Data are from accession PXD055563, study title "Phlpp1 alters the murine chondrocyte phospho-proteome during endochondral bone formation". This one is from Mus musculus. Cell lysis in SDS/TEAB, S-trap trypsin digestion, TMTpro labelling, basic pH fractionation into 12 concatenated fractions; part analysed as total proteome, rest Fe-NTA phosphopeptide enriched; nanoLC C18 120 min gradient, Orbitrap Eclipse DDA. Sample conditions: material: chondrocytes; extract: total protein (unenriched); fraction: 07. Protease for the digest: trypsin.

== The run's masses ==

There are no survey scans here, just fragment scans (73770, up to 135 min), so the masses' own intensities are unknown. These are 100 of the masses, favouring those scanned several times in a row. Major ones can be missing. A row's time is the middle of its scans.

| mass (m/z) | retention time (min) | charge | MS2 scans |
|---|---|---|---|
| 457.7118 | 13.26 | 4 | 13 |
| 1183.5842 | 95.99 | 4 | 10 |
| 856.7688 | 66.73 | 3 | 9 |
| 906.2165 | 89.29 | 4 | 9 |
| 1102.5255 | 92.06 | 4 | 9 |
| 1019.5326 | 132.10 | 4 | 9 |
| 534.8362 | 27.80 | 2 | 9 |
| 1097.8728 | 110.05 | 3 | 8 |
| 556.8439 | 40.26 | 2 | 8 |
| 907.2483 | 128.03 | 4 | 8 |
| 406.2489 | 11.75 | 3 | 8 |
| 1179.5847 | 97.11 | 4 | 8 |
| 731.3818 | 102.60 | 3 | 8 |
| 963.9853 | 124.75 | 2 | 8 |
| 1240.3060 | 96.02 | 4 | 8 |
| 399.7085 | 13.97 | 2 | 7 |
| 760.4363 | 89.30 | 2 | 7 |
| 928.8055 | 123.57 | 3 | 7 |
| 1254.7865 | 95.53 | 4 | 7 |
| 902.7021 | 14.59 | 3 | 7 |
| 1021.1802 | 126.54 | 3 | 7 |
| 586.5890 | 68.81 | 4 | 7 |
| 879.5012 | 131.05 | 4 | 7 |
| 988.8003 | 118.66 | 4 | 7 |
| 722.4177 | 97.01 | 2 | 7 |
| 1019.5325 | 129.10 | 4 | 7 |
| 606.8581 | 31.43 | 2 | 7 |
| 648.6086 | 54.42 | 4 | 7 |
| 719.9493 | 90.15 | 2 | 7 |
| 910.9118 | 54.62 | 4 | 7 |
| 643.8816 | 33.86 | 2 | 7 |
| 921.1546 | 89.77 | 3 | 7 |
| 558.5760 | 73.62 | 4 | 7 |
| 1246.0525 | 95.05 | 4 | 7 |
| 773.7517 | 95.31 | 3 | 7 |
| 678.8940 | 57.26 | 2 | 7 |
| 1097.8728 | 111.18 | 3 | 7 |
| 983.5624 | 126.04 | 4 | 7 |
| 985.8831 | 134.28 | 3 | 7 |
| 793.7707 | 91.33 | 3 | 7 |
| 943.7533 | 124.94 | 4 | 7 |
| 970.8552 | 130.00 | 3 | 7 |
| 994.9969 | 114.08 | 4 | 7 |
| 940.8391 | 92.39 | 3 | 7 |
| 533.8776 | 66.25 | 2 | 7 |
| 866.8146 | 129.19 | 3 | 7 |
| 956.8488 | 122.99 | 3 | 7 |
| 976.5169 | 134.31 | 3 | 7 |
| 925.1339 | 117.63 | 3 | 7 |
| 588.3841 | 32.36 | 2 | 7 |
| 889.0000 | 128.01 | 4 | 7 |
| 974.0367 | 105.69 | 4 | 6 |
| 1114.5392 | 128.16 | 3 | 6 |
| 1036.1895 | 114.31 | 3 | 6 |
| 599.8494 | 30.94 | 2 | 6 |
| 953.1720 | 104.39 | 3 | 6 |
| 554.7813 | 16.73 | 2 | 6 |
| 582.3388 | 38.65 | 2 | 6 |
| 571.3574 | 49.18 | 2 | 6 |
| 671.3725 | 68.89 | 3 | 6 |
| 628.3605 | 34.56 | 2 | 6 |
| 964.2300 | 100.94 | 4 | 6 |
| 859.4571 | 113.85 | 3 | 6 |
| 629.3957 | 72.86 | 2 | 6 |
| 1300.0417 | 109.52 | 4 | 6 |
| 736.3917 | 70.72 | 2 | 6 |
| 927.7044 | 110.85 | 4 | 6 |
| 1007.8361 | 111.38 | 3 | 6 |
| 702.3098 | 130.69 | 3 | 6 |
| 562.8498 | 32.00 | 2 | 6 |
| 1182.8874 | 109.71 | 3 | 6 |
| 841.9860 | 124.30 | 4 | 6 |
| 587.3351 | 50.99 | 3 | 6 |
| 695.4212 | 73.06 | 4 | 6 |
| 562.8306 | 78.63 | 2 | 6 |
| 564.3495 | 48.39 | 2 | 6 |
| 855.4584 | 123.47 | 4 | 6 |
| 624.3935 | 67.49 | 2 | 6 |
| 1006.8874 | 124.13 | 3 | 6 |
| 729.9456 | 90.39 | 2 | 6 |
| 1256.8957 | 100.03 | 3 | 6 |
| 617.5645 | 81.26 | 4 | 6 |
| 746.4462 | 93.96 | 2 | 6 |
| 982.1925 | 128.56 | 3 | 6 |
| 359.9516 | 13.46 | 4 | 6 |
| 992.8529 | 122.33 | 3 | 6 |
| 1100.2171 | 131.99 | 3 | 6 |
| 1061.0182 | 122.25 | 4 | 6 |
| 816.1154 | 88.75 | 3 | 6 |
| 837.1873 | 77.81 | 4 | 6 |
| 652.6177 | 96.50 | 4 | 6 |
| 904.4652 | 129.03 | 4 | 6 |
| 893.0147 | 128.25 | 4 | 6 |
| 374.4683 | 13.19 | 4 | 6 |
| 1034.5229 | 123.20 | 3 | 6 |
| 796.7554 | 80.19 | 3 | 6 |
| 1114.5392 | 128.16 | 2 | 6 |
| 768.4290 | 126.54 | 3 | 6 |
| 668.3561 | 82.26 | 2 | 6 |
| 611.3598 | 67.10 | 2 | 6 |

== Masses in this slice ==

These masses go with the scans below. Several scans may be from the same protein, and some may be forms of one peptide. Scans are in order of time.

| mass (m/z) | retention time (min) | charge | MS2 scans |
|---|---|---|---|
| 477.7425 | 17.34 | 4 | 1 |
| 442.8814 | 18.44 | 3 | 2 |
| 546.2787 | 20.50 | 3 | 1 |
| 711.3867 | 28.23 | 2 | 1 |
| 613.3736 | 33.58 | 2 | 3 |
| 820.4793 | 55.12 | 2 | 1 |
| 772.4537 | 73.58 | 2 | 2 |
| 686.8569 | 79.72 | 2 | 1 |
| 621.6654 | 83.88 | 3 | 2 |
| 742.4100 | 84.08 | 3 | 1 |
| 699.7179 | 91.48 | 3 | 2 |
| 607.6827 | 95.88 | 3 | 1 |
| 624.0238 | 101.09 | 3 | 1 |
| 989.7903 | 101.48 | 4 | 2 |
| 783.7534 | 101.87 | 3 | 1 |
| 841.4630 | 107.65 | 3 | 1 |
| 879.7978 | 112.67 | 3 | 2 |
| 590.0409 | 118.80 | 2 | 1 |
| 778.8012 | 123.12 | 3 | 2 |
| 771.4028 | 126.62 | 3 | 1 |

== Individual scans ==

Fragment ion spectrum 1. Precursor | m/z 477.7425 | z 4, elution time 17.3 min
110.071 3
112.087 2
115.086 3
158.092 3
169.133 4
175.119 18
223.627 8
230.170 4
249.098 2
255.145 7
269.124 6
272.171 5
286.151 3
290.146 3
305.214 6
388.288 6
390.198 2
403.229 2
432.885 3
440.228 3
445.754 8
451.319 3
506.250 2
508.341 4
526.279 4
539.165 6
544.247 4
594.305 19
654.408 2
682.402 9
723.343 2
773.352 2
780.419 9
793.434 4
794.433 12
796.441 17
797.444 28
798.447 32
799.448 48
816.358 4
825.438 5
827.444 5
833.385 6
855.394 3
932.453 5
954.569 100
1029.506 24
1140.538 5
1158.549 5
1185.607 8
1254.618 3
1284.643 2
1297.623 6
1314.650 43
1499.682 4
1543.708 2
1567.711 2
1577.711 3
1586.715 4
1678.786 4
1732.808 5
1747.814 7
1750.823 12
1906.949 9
Candidates, best first: {"[TMTpro]-SSDERPVSGQDRDR": "99%"}
Source protein: Smad nuclear-interacting protein 1 (Snip1, Q8BIZ6)
Fragment matches: 112.087 = immonium R-NH3 | 158.092 = y1-NH3 | 175.119 = y1 | 223.627 = y3++ | 290.146 = y2 | 305.214 = tag ion | 440.228 = b5++ | 544.247 = y4-NH3 | 594.305 = b3 | 723.343 = b4 | 816.358 = y7-NH3 | 833.385 = y7 | 932.453 = y8 | 1029.506 = y9 | 1185.607 = y10 | 1297.623 = y11-NH3 | 1314.650 = y11 | 1499.682 = y13-NH3

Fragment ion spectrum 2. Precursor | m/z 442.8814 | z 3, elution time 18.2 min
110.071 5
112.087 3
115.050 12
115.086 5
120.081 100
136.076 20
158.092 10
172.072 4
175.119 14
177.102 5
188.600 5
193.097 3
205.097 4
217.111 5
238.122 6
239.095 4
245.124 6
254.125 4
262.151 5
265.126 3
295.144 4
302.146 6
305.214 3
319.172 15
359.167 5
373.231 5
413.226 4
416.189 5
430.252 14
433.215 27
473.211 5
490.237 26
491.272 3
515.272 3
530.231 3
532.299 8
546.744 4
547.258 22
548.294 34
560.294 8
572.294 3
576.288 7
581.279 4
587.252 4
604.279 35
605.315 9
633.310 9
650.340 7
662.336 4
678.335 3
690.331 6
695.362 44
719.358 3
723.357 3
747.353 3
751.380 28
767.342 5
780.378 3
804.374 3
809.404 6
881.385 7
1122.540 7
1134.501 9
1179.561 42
Candidates, best first: {"[TMTpro]-GGGSC[Carbamidomethyl]GGGGGGSR": "90%"}
Source protein: Putative ATP-dependent RNA helicase DHX57 (Dhx57, Q6P5D3)
Fragment matches: 112.087 = immonium R-NH3 | 158.092 = y1-NH3 | 172.072 = internal GGG | 175.119 = y1 | 188.600 = y4++ | 217.111 = y5++ | 245.124 = y2-NH3 | 262.151 = y2 | 265.126 = y7-H2O++ | 302.146 = y3-NH3 | 305.214 = tag ion | 319.172 = y3 | 359.167 = y4-NH3 | 416.189 = y5-NH3 | 433.215 = y5 | 473.211 = y6-NH3 | 490.237 = y6 | 530.231 = y7-NH3 | 547.258 = y7 | 587.252 = y8-NH3 | 604.279 = y8 | 1134.501 = b12-H2O

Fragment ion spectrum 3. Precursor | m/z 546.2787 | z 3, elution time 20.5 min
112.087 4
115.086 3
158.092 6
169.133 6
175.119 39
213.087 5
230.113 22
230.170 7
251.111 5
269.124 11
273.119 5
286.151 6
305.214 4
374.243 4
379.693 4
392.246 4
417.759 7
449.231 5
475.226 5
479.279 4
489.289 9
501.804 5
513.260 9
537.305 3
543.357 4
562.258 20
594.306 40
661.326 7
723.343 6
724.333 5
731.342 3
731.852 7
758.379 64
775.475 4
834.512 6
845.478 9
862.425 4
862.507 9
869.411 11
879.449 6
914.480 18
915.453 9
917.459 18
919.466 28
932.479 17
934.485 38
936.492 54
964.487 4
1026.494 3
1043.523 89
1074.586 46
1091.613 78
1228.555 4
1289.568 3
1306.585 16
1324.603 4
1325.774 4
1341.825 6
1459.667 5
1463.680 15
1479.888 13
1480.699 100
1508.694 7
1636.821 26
Relative to scan 1, this peptide measures about 271.13 Da lighter. The peaks in common include that scan's b3, b4 and y1. Shifted by that mass: that scan's y7 to 562.258 (y5 here), y8 to 661.326 (y6 here), y9 to 758.379 (y7 here), y10 to 914.480 (y8 here), y11 to 1043.523 (y9 here).
Candidates, best first: {"[TMTpro]-SSDERPVSGQDR": "99%"}
Source protein: Smad nuclear-interacting protein 1 (Snip1, Q8BIZ6)
Fragment matches: 112.087 = immonium R-NH3 | 158.092 = y1-NH3 | 175.119 = y1 | 273.119 = y2-NH3 | 305.214 = tag ion | 379.693 = y7++ | 392.246 = b1 | 449.231 = y8-NH3++ | 475.226 = y4 | 479.279 = b2 | 513.260 = y9-H2O++ | 562.258 = y5 | 594.306 = b3 | 661.326 = y6 | 723.343 = b4 | 731.852 = b11++ | 758.379 = y7 | 862.425 = b5-NH3 | 879.449 = b5 | 914.480 = y8 | 1026.494 = y9-NH3 | 1043.523 = y9 | 1228.555 = y11-NH3 | 1636.821 = precursor

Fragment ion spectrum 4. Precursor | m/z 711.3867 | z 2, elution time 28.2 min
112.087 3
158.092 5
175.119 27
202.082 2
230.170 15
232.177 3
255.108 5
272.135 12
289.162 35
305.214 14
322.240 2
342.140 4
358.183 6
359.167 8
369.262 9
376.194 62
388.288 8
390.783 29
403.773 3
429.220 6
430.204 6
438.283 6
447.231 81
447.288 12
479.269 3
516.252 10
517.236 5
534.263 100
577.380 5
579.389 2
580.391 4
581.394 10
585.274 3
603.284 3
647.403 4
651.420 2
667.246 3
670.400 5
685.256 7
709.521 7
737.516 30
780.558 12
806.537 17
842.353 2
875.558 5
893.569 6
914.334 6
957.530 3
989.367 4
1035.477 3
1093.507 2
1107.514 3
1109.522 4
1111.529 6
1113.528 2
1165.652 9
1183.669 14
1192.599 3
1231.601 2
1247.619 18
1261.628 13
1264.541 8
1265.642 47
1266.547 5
Candidates, best first: {"[TMTpro]-K[TMTpro]C[Trioxidation]SASNR": "90%"}
Source protein: Small ribosomal subunit protein eS21 (Rps21, Q9CQR2)
Fragment matches: 112.087 = immonium R-NH3 | 158.092 = y1-NH3 | 175.119 = y1 | 202.082 = internal SN | 272.135 = y2-NH3 | 289.162 = y2 | 305.214 = tag ion | 358.183 = y3-H2O | 359.167 = y3-NH3 | 376.194 = y3 | 429.220 = y4-H2O | 430.204 = y4-NH3 | 447.231 = y4 | 516.252 = y5-H2O | 517.236 = y5-NH3 | 534.263 = y5 | 667.246 = y6-H2O | 685.256 = y6 | 709.521 = a1 | 737.516 = b1 | 957.530 = b3-H2O

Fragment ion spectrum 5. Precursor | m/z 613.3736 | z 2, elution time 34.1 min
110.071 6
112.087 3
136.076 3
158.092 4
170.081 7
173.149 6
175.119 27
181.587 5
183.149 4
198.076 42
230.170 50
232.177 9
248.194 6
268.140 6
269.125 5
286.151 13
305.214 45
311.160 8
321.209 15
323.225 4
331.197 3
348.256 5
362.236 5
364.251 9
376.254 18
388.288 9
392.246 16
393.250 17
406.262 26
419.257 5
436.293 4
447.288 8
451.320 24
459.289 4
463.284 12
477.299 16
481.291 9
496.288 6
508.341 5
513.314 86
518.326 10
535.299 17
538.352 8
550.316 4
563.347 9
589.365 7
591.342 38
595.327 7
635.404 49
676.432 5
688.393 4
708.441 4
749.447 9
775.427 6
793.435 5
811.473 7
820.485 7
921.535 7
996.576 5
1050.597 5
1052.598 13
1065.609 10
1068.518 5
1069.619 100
Candidates, best first: no peptide assigned

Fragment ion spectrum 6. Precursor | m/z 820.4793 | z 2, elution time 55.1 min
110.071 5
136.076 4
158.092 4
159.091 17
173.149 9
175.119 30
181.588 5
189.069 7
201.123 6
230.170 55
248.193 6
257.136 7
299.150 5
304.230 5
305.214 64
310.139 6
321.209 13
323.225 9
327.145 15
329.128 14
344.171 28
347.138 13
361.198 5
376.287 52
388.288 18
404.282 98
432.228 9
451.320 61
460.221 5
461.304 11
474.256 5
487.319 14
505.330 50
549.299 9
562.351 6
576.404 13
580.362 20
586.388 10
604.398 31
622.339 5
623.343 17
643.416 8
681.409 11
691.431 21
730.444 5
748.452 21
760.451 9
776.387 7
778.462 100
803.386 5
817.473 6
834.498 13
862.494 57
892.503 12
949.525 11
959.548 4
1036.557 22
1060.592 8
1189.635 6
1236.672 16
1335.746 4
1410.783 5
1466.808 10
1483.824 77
Candidates, best first: {"[TMTpro]-VTVSGNPTEK[TMTpro]": "99%"}
Source protein: LRP chaperone MESD (Mesd, Q9ERE7)
Fragment matches: 201.123 = internal TV | 305.214 = tag ion | 376.287 = a1 | 404.282 = b1 | 451.320 = y1 | 487.319 = b2-H2O | 505.330 = b2 | 562.351 = y2-H2O | 576.404 = a3 | 580.362 = y2 | 586.388 = b3-H2O | 604.398 = b3 | 681.409 = y3 | 691.431 = b4 | 730.444 = b5-H2O | 748.452 = b5 | 760.451 = y4-H2O | 778.462 = y4 | 834.498 = a6 | 862.494 = b6 | 892.503 = y5 | 949.525 = y6 | 959.548 = b7 | 1036.557 = y7 | 1060.592 = b8 | 1189.635 = b9 | 1236.672 = y9

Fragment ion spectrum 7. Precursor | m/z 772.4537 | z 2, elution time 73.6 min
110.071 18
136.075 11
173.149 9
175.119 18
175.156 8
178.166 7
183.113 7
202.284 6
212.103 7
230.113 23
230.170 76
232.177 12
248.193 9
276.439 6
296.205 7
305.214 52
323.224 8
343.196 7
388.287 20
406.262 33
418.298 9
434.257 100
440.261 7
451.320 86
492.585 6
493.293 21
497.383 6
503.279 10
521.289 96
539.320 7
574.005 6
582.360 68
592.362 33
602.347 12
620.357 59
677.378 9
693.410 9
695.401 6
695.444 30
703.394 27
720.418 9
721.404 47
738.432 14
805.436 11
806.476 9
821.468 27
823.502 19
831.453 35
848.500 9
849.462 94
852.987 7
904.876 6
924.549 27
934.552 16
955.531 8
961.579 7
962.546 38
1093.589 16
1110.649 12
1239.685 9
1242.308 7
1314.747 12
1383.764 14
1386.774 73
Candidates, best first: {"[TMTpro]-ESVTQIMK[TMTpro]": "99%"}
Source protein: Sphingosine-1-phosphate lyase 1 (Sgpl1, Q8R0X7)
Fragment matches: 212.103 = internal TQ-H2O | 230.113 = internal TQ | 305.214 = tag ion | 343.196 = internal TQI | 406.262 = a1 | 434.257 = b1 | 451.320 = y1 | 493.293 = a2 | 503.279 = b2-H2O | 521.289 = b2 | 582.360 = y2 | 592.362 = a3 | 602.347 = b3-H2O | 620.357 = b3 | 693.410 = a4 | 695.444 = y3 | 703.394 = b4-H2O | 721.404 = b4 | 806.476 = y4-NH3 | 821.468 = a5 | 823.502 = y4 | 831.453 = b5-H2O | 849.462 = b5 | 924.549 = y5 | 934.552 = a6 | 962.546 = b6 | 1093.589 = b7 | 1110.649 = y7

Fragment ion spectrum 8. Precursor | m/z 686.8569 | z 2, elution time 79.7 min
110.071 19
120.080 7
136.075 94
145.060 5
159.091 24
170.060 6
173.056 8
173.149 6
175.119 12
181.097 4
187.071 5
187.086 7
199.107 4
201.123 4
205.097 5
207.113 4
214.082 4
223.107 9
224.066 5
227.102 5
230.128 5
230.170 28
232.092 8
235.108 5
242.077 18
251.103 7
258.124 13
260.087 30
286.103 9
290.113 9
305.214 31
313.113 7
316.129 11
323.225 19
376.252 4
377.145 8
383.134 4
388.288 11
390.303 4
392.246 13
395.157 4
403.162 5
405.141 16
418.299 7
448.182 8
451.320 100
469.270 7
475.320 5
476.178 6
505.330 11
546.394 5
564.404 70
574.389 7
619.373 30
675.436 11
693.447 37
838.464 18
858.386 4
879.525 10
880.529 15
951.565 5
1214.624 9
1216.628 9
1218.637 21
Candidates, best first: {"DGSYAWEIK[TMTpro]": "99%"}
Source protein: LRP chaperone MESD (Mesd, Q9ERE7)
Fragment matches: 136.075 = immonium Y | 145.060 = a2 | 159.091 = immonium W | 173.056 = b2 | 207.113 = internal YA-CO | 223.107 = internal SY-CO | 230.128 = internal AW-CO | 232.092 = a3 | 235.108 = internal YA | 242.077 = b3-H2O | 251.103 = internal SY | 258.124 = internal AW | 260.087 = b3 | 305.214 = tag ion | 316.129 = internal WE | 405.141 = b4-H2O | 451.320 = y1 | 476.178 = b5-H2O | 546.394 = y2-H2O | 564.404 = y2 | 675.436 = y3-H2O | 693.447 = y3 | 879.525 = y4

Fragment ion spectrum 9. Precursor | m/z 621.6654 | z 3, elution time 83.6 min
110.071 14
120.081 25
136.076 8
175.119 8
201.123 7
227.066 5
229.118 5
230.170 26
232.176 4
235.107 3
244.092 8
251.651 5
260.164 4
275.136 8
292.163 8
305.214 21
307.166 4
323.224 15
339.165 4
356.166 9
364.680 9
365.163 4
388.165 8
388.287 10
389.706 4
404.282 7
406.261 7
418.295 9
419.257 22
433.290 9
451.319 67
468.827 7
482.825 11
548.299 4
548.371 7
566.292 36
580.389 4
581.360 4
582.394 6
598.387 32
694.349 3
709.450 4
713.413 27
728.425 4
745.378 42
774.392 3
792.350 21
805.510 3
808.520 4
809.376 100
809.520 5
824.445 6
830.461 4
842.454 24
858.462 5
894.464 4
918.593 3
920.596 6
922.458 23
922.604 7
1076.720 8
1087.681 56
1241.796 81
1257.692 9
Candidates, best first: {"[TMTpro]-NM[Oxidation]QDLVEDFK[TMTpro]": "99%"}
Source protein: Keratin, type II cytoskeletal 5 (KRT5, P13647, Homo sapiens) (or a close relative), a common contaminant
Fragment matches: 120.081 = immonium F | 201.123 = internal DL-CO | 229.118 = internal DL | 244.092 = internal QD | 305.214 = tag ion | 419.257 = b1 | 451.319 = y1 | 566.292 = b2 | 581.360 = y2-NH3 | 598.387 = y2 | 694.349 = b3 | 713.413 = y3 | 745.378 = b4-CH4SO | 792.350 = b4-NH3 | 809.376 = b4 | 824.445 = y4-H2O | 842.454 = y4 | 858.462 = b5-CH4SO | 894.464 = a5 | 922.458 = b5

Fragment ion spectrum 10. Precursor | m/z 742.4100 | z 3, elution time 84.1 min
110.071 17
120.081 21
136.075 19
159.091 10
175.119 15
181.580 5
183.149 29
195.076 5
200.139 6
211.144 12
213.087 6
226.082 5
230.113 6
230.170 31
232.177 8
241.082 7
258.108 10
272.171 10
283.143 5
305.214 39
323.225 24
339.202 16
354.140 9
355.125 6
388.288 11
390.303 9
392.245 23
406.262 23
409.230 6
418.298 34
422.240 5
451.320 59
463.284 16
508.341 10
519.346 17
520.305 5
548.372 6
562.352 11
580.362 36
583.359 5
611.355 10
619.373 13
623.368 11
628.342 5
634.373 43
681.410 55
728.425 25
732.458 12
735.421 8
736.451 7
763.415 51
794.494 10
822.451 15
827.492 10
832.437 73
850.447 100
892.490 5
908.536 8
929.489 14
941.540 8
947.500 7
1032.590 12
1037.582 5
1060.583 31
Candidates, best first: {"[TMTpro]-LTDESPIQENLTEK[TMTpro]": "99%"}
Source protein: Telomere-associated protein RIF1 (Rif1, Q6PR54)
Fragment matches: 183.149 = internal PI-CO | 211.144 = internal PI | 230.113 = internal QE-CO | 258.108 = internal QE | 305.214 = tag ion | 339.202 = internal PIQ | 390.303 = a1 | 418.298 = b1 | 451.320 = y1 | 519.346 = b2 | 562.352 = y2-H2O | 580.362 = y2 | 634.373 = b3 | 681.410 = y3 | 735.421 = a4 | 763.415 = b4 | 794.494 = y4 | 822.451 = a5 | 832.437 = b5-H2O | 850.447 = b5 | 908.536 = y5 | 929.489 = b6-H2O | 947.500 = b6 | 1032.590 = a7 | 1037.582 = y6 | 1060.583 = b7

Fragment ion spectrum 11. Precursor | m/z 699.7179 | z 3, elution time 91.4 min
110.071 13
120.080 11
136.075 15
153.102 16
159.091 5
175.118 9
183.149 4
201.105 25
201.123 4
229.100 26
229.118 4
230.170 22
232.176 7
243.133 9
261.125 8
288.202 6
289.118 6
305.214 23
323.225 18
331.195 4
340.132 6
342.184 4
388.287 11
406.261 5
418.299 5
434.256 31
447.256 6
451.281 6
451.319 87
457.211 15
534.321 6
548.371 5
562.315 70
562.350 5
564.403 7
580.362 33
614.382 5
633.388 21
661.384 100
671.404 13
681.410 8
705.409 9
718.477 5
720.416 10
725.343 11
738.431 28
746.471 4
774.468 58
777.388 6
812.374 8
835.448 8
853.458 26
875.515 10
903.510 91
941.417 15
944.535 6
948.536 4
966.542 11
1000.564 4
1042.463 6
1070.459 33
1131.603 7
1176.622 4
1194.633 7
Candidates, best first: {"[TMTpro]-EQVLEPMLN[Deamidated]GTEK[TMTpro]": "99%"}
Source protein: DNA topoisomerase 2-alpha (Top2a, Q01320)
Fragment matches: 201.105 = internal PM-CO | 201.123 = internal LN[Deamidated]-CO | 229.100 = internal PM | 229.118 = internal LN[Deamidated] | 243.133 = internal LE | 305.214 = tag ion | 342.184 = internal PML | 406.261 = a1 | 434.256 = b1 | 451.319 = y1 | 457.211 = internal PMLN[Deamidated] | 534.321 = a2 | 562.315 = b2 | 562.350 = y2-H2O | 580.362 = y2 | 633.388 = a3 | 661.384 = b3 | 681.410 = y3 | 720.416 = y4-H2O | 738.431 = y4 | 746.471 = a4 | 774.468 = b4 | 835.448 = y5-H2O | 853.458 = y5 | 875.515 = a5 | 903.510 = b5 | 948.536 = y6-H2O | 966.542 = y6 | 1000.564 = b6 | 1131.603 = b7 | 1176.622 = y8-H2O | 1194.633 = y8

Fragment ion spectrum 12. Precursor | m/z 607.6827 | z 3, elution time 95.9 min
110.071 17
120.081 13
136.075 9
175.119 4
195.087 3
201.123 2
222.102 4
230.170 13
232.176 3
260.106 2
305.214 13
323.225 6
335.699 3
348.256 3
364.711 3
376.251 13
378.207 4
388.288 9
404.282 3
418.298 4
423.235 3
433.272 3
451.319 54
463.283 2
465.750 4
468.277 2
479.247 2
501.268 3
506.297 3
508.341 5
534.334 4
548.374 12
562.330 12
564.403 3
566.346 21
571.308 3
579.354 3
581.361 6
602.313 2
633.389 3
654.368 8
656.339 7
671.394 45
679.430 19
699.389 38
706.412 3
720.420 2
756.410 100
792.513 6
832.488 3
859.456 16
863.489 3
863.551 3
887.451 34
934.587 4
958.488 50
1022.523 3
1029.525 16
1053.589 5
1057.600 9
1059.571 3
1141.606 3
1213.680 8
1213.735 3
Candidates, best first: {"[TMTpro]-AWHGMAALLDK[TMTpro]": "99%"}
Source protein: Kelch-like protein 22 (Klhl22, Q99JN2)
Fragment matches: 110.071 = immonium H | 195.087 = internal HG | 260.106 = internal GMA | 305.214 = tag ion | 348.256 = a1 | 376.251 = b1 | 451.319 = y1 | 534.334 = a2 | 562.330 = b2 | 566.346 = y2 | 671.394 = a3 | 679.430 = y3 | 699.389 = b3 | 756.410 = b4 | 792.513 = y4 | 859.456 = a5 | 863.551 = y5 | 887.451 = b5 | 934.587 = y6 | 958.488 = b6 | 1029.525 = b7

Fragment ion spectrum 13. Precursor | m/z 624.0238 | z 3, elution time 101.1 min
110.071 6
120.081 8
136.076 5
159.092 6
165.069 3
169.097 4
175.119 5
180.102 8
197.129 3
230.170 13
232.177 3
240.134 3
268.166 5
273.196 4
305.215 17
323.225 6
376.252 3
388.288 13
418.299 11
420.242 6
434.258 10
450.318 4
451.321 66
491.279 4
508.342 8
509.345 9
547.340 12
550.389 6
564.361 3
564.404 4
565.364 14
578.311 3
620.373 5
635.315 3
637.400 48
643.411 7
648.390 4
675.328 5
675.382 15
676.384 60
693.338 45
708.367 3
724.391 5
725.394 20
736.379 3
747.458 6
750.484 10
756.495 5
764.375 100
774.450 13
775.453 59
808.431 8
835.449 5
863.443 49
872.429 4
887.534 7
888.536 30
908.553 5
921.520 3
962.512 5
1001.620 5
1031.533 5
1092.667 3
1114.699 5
Candidates, best first: {"[TMTpro]-DASDAVVSAIWK[TMTpro]": "99%"}
Source protein: Telomere-associated protein RIF1 (Rif1, Q6PR54)
Fragment matches: 159.092 = immonium W | 305.215 = tag ion | 420.242 = b1 | 451.321 = y1 | 491.279 = b2 | 578.311 = b3 | 620.373 = y2-NH3 | 637.400 = y2 | 675.328 = b4-H2O | 693.338 = b4 | 736.379 = a5 | 750.484 = y3 | 764.375 = b5 | 835.449 = a6 | 863.443 = b6 | 908.553 = y5 | 962.512 = b7 | 1031.533 = b8-H2O
Further peaks fit a co-eluting peptide: [TMTpro]-ELEVLLM[Oxidation]C[Carbamidomethyl]NK[TMTpro] [z=3] - 547.340 = b2 | 565.364 = y2 | 676.384 = b3 | 725.394 = y3 | 775.453 = b4 | 872.429 = y4 | 888.536 = b5 | 1001.620 = b6

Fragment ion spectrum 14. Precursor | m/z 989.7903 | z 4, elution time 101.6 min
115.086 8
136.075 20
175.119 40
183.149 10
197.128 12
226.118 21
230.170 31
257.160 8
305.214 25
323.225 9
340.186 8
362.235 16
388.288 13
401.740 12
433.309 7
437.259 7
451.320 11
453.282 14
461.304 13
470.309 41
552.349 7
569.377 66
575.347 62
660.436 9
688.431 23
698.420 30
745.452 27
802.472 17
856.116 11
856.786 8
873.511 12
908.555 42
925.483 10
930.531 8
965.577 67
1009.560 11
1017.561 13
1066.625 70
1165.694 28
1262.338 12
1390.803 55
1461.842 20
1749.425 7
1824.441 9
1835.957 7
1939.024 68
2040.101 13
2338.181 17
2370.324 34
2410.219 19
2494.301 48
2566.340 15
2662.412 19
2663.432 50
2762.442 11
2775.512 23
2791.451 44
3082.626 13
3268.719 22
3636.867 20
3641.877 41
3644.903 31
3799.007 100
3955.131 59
Candidates, best first: {"[TMTpro]-GVNIGGAGSYIYEK[TMTpro]PQTEAPQVTGPIEVPVVR + a sodium ion in place of a proton (+21.982 Da) (site open)": "90%"}
Source protein: Cysteine-rich protein 2 (Crip2, Q9DCT8)
Fragment matches: 136.075 = immonium Y | 175.119 = y1 | 197.128 = internal VP | 226.118 = internal PQ | 257.160 = y2-NH3 | 305.214 = tag ion | 340.186 = internal PIE | 362.235 = b1 | 433.309 = a2 | 453.282 = y4-NH3 | 461.304 = b2 | 470.309 = y4 | 552.349 = y5-NH3 | 569.377 = y5 | 575.347 = b3 | 660.436 = a4 | 688.431 = b4 | 698.420 = y6 | 745.452 = b5 | 802.472 = b6 | 873.511 = b7 | 908.555 = y8 | 930.531 = b8 | 965.577 = y9 | 1017.561 = b9 | 1066.625 = y10 | 1165.694 = y11 | 1390.803 = y13 | 1461.842 = y14 | 2040.101 = b14 | 2566.340 = b19 | 2791.451 = b21 | 3268.719 = y28

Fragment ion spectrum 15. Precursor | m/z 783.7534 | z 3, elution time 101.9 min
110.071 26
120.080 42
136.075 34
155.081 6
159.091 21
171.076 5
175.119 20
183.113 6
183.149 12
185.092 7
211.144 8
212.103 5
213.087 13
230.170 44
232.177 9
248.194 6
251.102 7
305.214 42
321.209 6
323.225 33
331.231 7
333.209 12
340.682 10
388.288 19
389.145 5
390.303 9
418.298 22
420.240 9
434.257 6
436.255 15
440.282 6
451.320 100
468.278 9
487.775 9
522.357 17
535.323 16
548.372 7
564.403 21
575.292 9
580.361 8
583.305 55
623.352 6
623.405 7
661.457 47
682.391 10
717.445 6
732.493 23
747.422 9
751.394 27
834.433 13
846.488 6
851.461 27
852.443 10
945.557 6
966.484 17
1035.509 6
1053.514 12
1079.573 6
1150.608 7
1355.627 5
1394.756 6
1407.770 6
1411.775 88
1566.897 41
Candidates, best first: {"[TMTpro]-YDPATNSWDYVAPLK[TMTpro] via the M+1 peak": "99%"}
Source protein: Kelch-like protein 22 (Klhl22, Q99JN2)
Fragment matches: 136.075 = immonium Y | 159.091 = immonium W | 305.214 = tag ion | 331.231 = y3++ | 389.145 = internal SWD | 440.282 = a1 | 451.320 = y1 | 468.278 = b1 | 564.403 = y2 | 583.305 = b2 | 661.457 = y3 | 732.493 = y4 | 751.394 = b4 | 834.433 = b5-H2O | 852.443 = b5 | 966.484 = b6 | 1035.509 = b7-H2O | 1053.514 = b7

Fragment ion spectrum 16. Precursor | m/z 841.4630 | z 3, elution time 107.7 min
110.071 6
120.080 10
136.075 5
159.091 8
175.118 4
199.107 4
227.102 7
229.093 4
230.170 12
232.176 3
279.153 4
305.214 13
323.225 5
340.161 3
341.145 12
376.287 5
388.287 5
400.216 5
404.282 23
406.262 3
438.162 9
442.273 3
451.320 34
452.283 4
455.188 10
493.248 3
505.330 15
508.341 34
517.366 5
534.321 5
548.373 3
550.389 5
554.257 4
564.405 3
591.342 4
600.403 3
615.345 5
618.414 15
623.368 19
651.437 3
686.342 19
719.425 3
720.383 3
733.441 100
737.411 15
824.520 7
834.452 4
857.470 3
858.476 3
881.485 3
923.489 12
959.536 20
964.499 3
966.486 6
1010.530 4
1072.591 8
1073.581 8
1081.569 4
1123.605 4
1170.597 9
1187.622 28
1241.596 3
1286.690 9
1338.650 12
Candidates, best first: {"[TMTpro]-VTIDPENNVISIWNN[Deamidated]GK[TMTpro]": "99%"}
Source protein: DNA topoisomerase 2-alpha (Top2a, Q01320)
Fragment matches: 159.091 = immonium W | 199.107 = internal PE-CO | 227.102 = internal PE | 229.093 = internal NN | 305.214 = tag ion | 341.145 = internal PEN | 376.287 = a1 | 404.282 = b1 | 451.320 = y1 | 455.188 = internal PENN | 505.330 = b2 | 508.341 = y2 | 554.257 = internal PENNV | 600.403 = b3-H2O | 618.414 = b3 | 623.368 = y3 | 720.383 = y4-NH3 | 733.441 = b4 | 737.411 = y4 | 923.489 = y5 | 959.536 = b6 | 1073.581 = b7 | 1123.605 = y7 | 1170.597 = b8-NH3 | 1187.622 = b8 | 1286.690 = b9

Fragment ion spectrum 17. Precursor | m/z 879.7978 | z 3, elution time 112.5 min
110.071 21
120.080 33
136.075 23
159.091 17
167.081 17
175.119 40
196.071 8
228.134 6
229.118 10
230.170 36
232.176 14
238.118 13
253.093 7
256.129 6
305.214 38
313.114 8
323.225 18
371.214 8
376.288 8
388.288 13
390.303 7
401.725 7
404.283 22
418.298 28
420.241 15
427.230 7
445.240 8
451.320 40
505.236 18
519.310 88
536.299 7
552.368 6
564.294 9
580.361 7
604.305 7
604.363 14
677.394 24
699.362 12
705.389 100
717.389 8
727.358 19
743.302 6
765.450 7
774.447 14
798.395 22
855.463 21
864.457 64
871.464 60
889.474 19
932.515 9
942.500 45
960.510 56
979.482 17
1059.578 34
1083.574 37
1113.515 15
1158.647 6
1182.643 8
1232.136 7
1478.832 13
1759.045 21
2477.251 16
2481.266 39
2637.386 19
Candidates, best first: {"[TMTpro]-DGSYAWEIK[TMTpro]DFLVSQDR": "99%"}
Source protein: LRP chaperone MESD (Mesd, Q9ERE7)
Fragment matches: 120.080 = immonium F | 136.075 = immonium Y | 159.091 = immonium W | 175.119 = y1 | 305.214 = tag ion | 420.241 = b1 | 505.236 = y4 | 536.299 = a3 | 564.294 = b3 | 604.305 = y5 | 699.362 = a4 | 717.389 = y6 | 727.358 = b4 | 798.395 = b5 | 864.457 = y7 | 979.482 = y8 | 1113.515 = b7 | 1232.136 = b16++ | 2637.386 = precursor

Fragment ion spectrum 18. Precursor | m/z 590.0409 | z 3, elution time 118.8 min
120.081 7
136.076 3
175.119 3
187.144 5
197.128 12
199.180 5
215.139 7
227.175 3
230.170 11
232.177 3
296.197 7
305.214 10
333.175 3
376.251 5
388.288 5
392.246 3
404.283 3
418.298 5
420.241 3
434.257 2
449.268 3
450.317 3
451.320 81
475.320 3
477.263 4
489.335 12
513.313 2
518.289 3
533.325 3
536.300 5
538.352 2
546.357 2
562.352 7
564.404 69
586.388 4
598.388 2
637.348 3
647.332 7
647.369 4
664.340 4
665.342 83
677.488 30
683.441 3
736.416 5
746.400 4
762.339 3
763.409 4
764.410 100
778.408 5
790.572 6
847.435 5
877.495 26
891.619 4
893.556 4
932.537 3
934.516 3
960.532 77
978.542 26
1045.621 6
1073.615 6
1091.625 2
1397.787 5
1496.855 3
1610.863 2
Candidates, best first: {"[TMTpro]-SGSEVLTLLLK[TMTpro]": "99%"}
Source protein: Telomere-associated protein RIF1 (Rif1, Q6PR54)
Fragment matches: 187.144 = internal LT-CO | 197.128 = internal LT-H2O | 199.180 = internal LL-CO | 215.139 = internal LT | 227.175 = internal LL | 305.214 = tag ion | 392.246 = b1 | 449.268 = b2 | 451.320 = y1 | 518.289 = b3-H2O | 536.300 = b3 | 564.404 = y2 | 637.348 = a4 | 647.332 = b4-H2O | 665.342 = b4 | 677.488 = y3 | 736.416 = a5 | 746.400 = b5-H2O | 764.410 = b5 | 790.572 = y4 | 877.495 = b6 | 891.619 = y5 | 960.532 = b7-H2O | 978.542 = b7 | 1073.615 = b8-H2O | 1091.625 = b8

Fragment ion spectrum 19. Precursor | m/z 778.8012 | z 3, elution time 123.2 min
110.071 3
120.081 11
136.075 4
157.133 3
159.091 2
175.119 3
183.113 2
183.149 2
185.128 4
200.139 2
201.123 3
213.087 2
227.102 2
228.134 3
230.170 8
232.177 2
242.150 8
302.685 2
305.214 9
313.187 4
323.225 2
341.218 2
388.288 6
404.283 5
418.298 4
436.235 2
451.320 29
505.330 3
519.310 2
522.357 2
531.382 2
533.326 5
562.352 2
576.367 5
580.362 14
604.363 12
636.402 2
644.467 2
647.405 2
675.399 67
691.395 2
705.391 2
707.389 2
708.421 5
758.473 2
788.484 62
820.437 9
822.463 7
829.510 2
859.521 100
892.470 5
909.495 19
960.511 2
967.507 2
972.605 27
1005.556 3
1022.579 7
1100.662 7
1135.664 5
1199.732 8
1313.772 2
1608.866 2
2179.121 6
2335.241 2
Candidates, best first: {"[TMTpro]-VEAAIALQVLISNQEK[TMTpro]": "99%"}
Source protein: Importin-7 (Ipo7, Q9EPL8)
Fragment matches: 157.133 = internal AI-CO | 183.113 = internal IS-H2O | 185.128 = internal AI | 200.139 = internal QV-CO | 201.123 = internal IS | 228.134 = internal QV | 242.150 = internal LQ | 305.214 = tag ion | 313.187 = internal ALQ | 341.218 = internal LQV | 404.283 = b1 | 451.320 = y1 | 505.330 = a2 | 533.326 = b2 | 562.352 = y2-H2O | 576.367 = a3 | 580.362 = y2 | 604.363 = b3 | 647.405 = a4 | 675.399 = b4 | 691.395 = y3-NH3 | 708.421 = y3 | 788.484 = b5 | 822.463 = y4 | 859.521 = b6 | 892.470 = y5-NH3 | 909.495 = y5 | 972.605 = b7 | 1005.556 = y6-NH3 | 1022.579 = y6 | 1100.662 = b8 | 1135.664 = y7 | 1199.732 = b9

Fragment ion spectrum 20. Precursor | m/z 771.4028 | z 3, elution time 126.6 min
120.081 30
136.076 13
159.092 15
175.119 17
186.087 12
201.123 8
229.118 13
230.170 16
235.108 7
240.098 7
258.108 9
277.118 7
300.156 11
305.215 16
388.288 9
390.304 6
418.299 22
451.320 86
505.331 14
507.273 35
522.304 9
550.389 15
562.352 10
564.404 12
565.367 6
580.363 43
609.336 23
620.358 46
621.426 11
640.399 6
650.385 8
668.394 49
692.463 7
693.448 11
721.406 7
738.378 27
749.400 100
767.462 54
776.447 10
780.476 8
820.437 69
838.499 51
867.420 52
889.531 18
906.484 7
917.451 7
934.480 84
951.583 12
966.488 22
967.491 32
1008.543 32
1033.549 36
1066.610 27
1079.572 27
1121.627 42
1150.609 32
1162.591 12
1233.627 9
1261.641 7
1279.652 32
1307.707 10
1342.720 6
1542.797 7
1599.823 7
Candidates, best first: {"[TMTpro]-SDLEANVEALVEESSFLR": "99%"}
Fragment matches: 120.081 = immonium F | 175.119 = y1 | 186.087 = internal AN | 201.123 = internal DL-CO | 229.118 = internal DL | 235.108 = internal SF | 300.156 = internal VEA | 305.215 = tag ion | 507.273 = b2 | 522.304 = y4 | 609.336 = y5 | 620.358 = b3 | 721.406 = a4 | 738.378 = y6 | 749.400 = b4 | 820.437 = b5 | 867.420 = y7 | 906.484 = a6 | 917.451 = b6-NH3 | 934.480 = b6 | 966.488 = y8 | 1033.549 = b7 | 1079.572 = y9 | 1150.609 = y10 | 1162.591 = b8 | 1233.627 = b9 | 1261.641 = y11-H2O | 1279.652 = y11

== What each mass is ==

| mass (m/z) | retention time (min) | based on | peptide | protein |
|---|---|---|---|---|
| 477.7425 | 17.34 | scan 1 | [TMTpro]-SSDERPVSGQDRDR | Snip1 |
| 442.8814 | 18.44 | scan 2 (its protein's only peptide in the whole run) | [TMTpro]-GGGSC[Carbamidomethyl]GGGGGGSR | Dhx57 (rests on one peptide) |
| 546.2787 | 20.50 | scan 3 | [TMTpro]-SSDERPVSGQDR | Snip1 |
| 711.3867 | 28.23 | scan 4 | [TMTpro]-K[TMTpro]C[Trioxidation]SASNR | Rps21 |
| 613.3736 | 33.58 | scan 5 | not assigned | - |
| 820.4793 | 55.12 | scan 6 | [TMTpro]-VTVSGNPTEK[TMTpro] | Mesd |
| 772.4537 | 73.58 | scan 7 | [TMTpro]-ESVTQIMK[TMTpro] | Sgpl1 |
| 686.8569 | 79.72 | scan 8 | DGSYAWEIK[TMTpro] | Mesd |
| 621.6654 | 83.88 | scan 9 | [TMTpro]-NM[Oxidation]QDLVEDFK[TMTpro] | KRT5 of Homo sapiens (or a close relative), a contaminant |
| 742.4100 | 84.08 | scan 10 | [TMTpro]-LTDESPIQENLTEK[TMTpro] | Rif1 |
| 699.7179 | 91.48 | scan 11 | [TMTpro]-EQVLEPMLN[Deamidated]GTEK[TMTpro] | Top2a |
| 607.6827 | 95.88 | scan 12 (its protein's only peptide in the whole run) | [TMTpro]-AWHGMAALLDK[TMTpro] | Klhl22 (rests on one peptide) |
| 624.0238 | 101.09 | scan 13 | [TMTpro]-DASDAVVSAIWK[TMTpro] | Rif1 |
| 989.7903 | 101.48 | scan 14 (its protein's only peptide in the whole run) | [TMTpro]-GVNIGGAGSYIYEK[TMTpro]PQTEAPQVTGPIEVPVVR and a sodium ion in place of a proton (+21.982 Da), position not fixed by the fragments | Crip2 (rests on one peptide) |
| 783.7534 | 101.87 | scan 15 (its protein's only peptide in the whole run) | [TMTpro]-YDPATNSWDYVAPLK[TMTpro] via the M+1 peak | Klhl22 (rests on one peptide) |
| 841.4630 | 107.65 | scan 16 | [TMTpro]-VTIDPENNVISIWNN[Deamidated]GK[TMTpro] | Top2a |
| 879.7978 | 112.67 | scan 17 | [TMTpro]-DGSYAWEIK[TMTpro]DFLVSQDR | Mesd |
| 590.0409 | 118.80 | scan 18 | [TMTpro]-SGSEVLTLLLK[TMTpro] | Rif1 |
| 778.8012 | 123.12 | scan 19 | [TMTpro]-VEAAIALQVLISNQEK[TMTpro] | Ipo7 |
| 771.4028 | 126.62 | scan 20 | [TMTpro]-SDLEANVEALVEESSFLR | - |

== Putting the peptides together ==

- Scans 1 and 3: 2 peptides of Smad nuclear-interacting protein 1 (Snip1, Q8BIZ6). These scans cover residues 144-157 of its 383 residues.
- Scans 6, 8 and 17: 3 peptides of LRP chaperone MESD (Mesd, Q9ERE7). These scans cover residues 109-118 and 154-170 of its 224 residues.
- Scans 10, 13 and 18: 3 peptides of Telomere-associated protein RIF1 (Rif1, Q6PR54). These scans cover residues 488-499, 518-528 and 1453-1466 of its 2419 residues.
- Scans 11 and 16: 2 peptides of DNA topoisomerase 2-alpha (Top2a, Q01320). These scans cover residues 106-122 and 936-948 of its 1528 residues.
- Scans 12 and 15: 2 peptides of Kelch-like protein 22 (Klhl22, Q99JN2). These scans cover residues 419-433 and 484-494 of its 634 residues.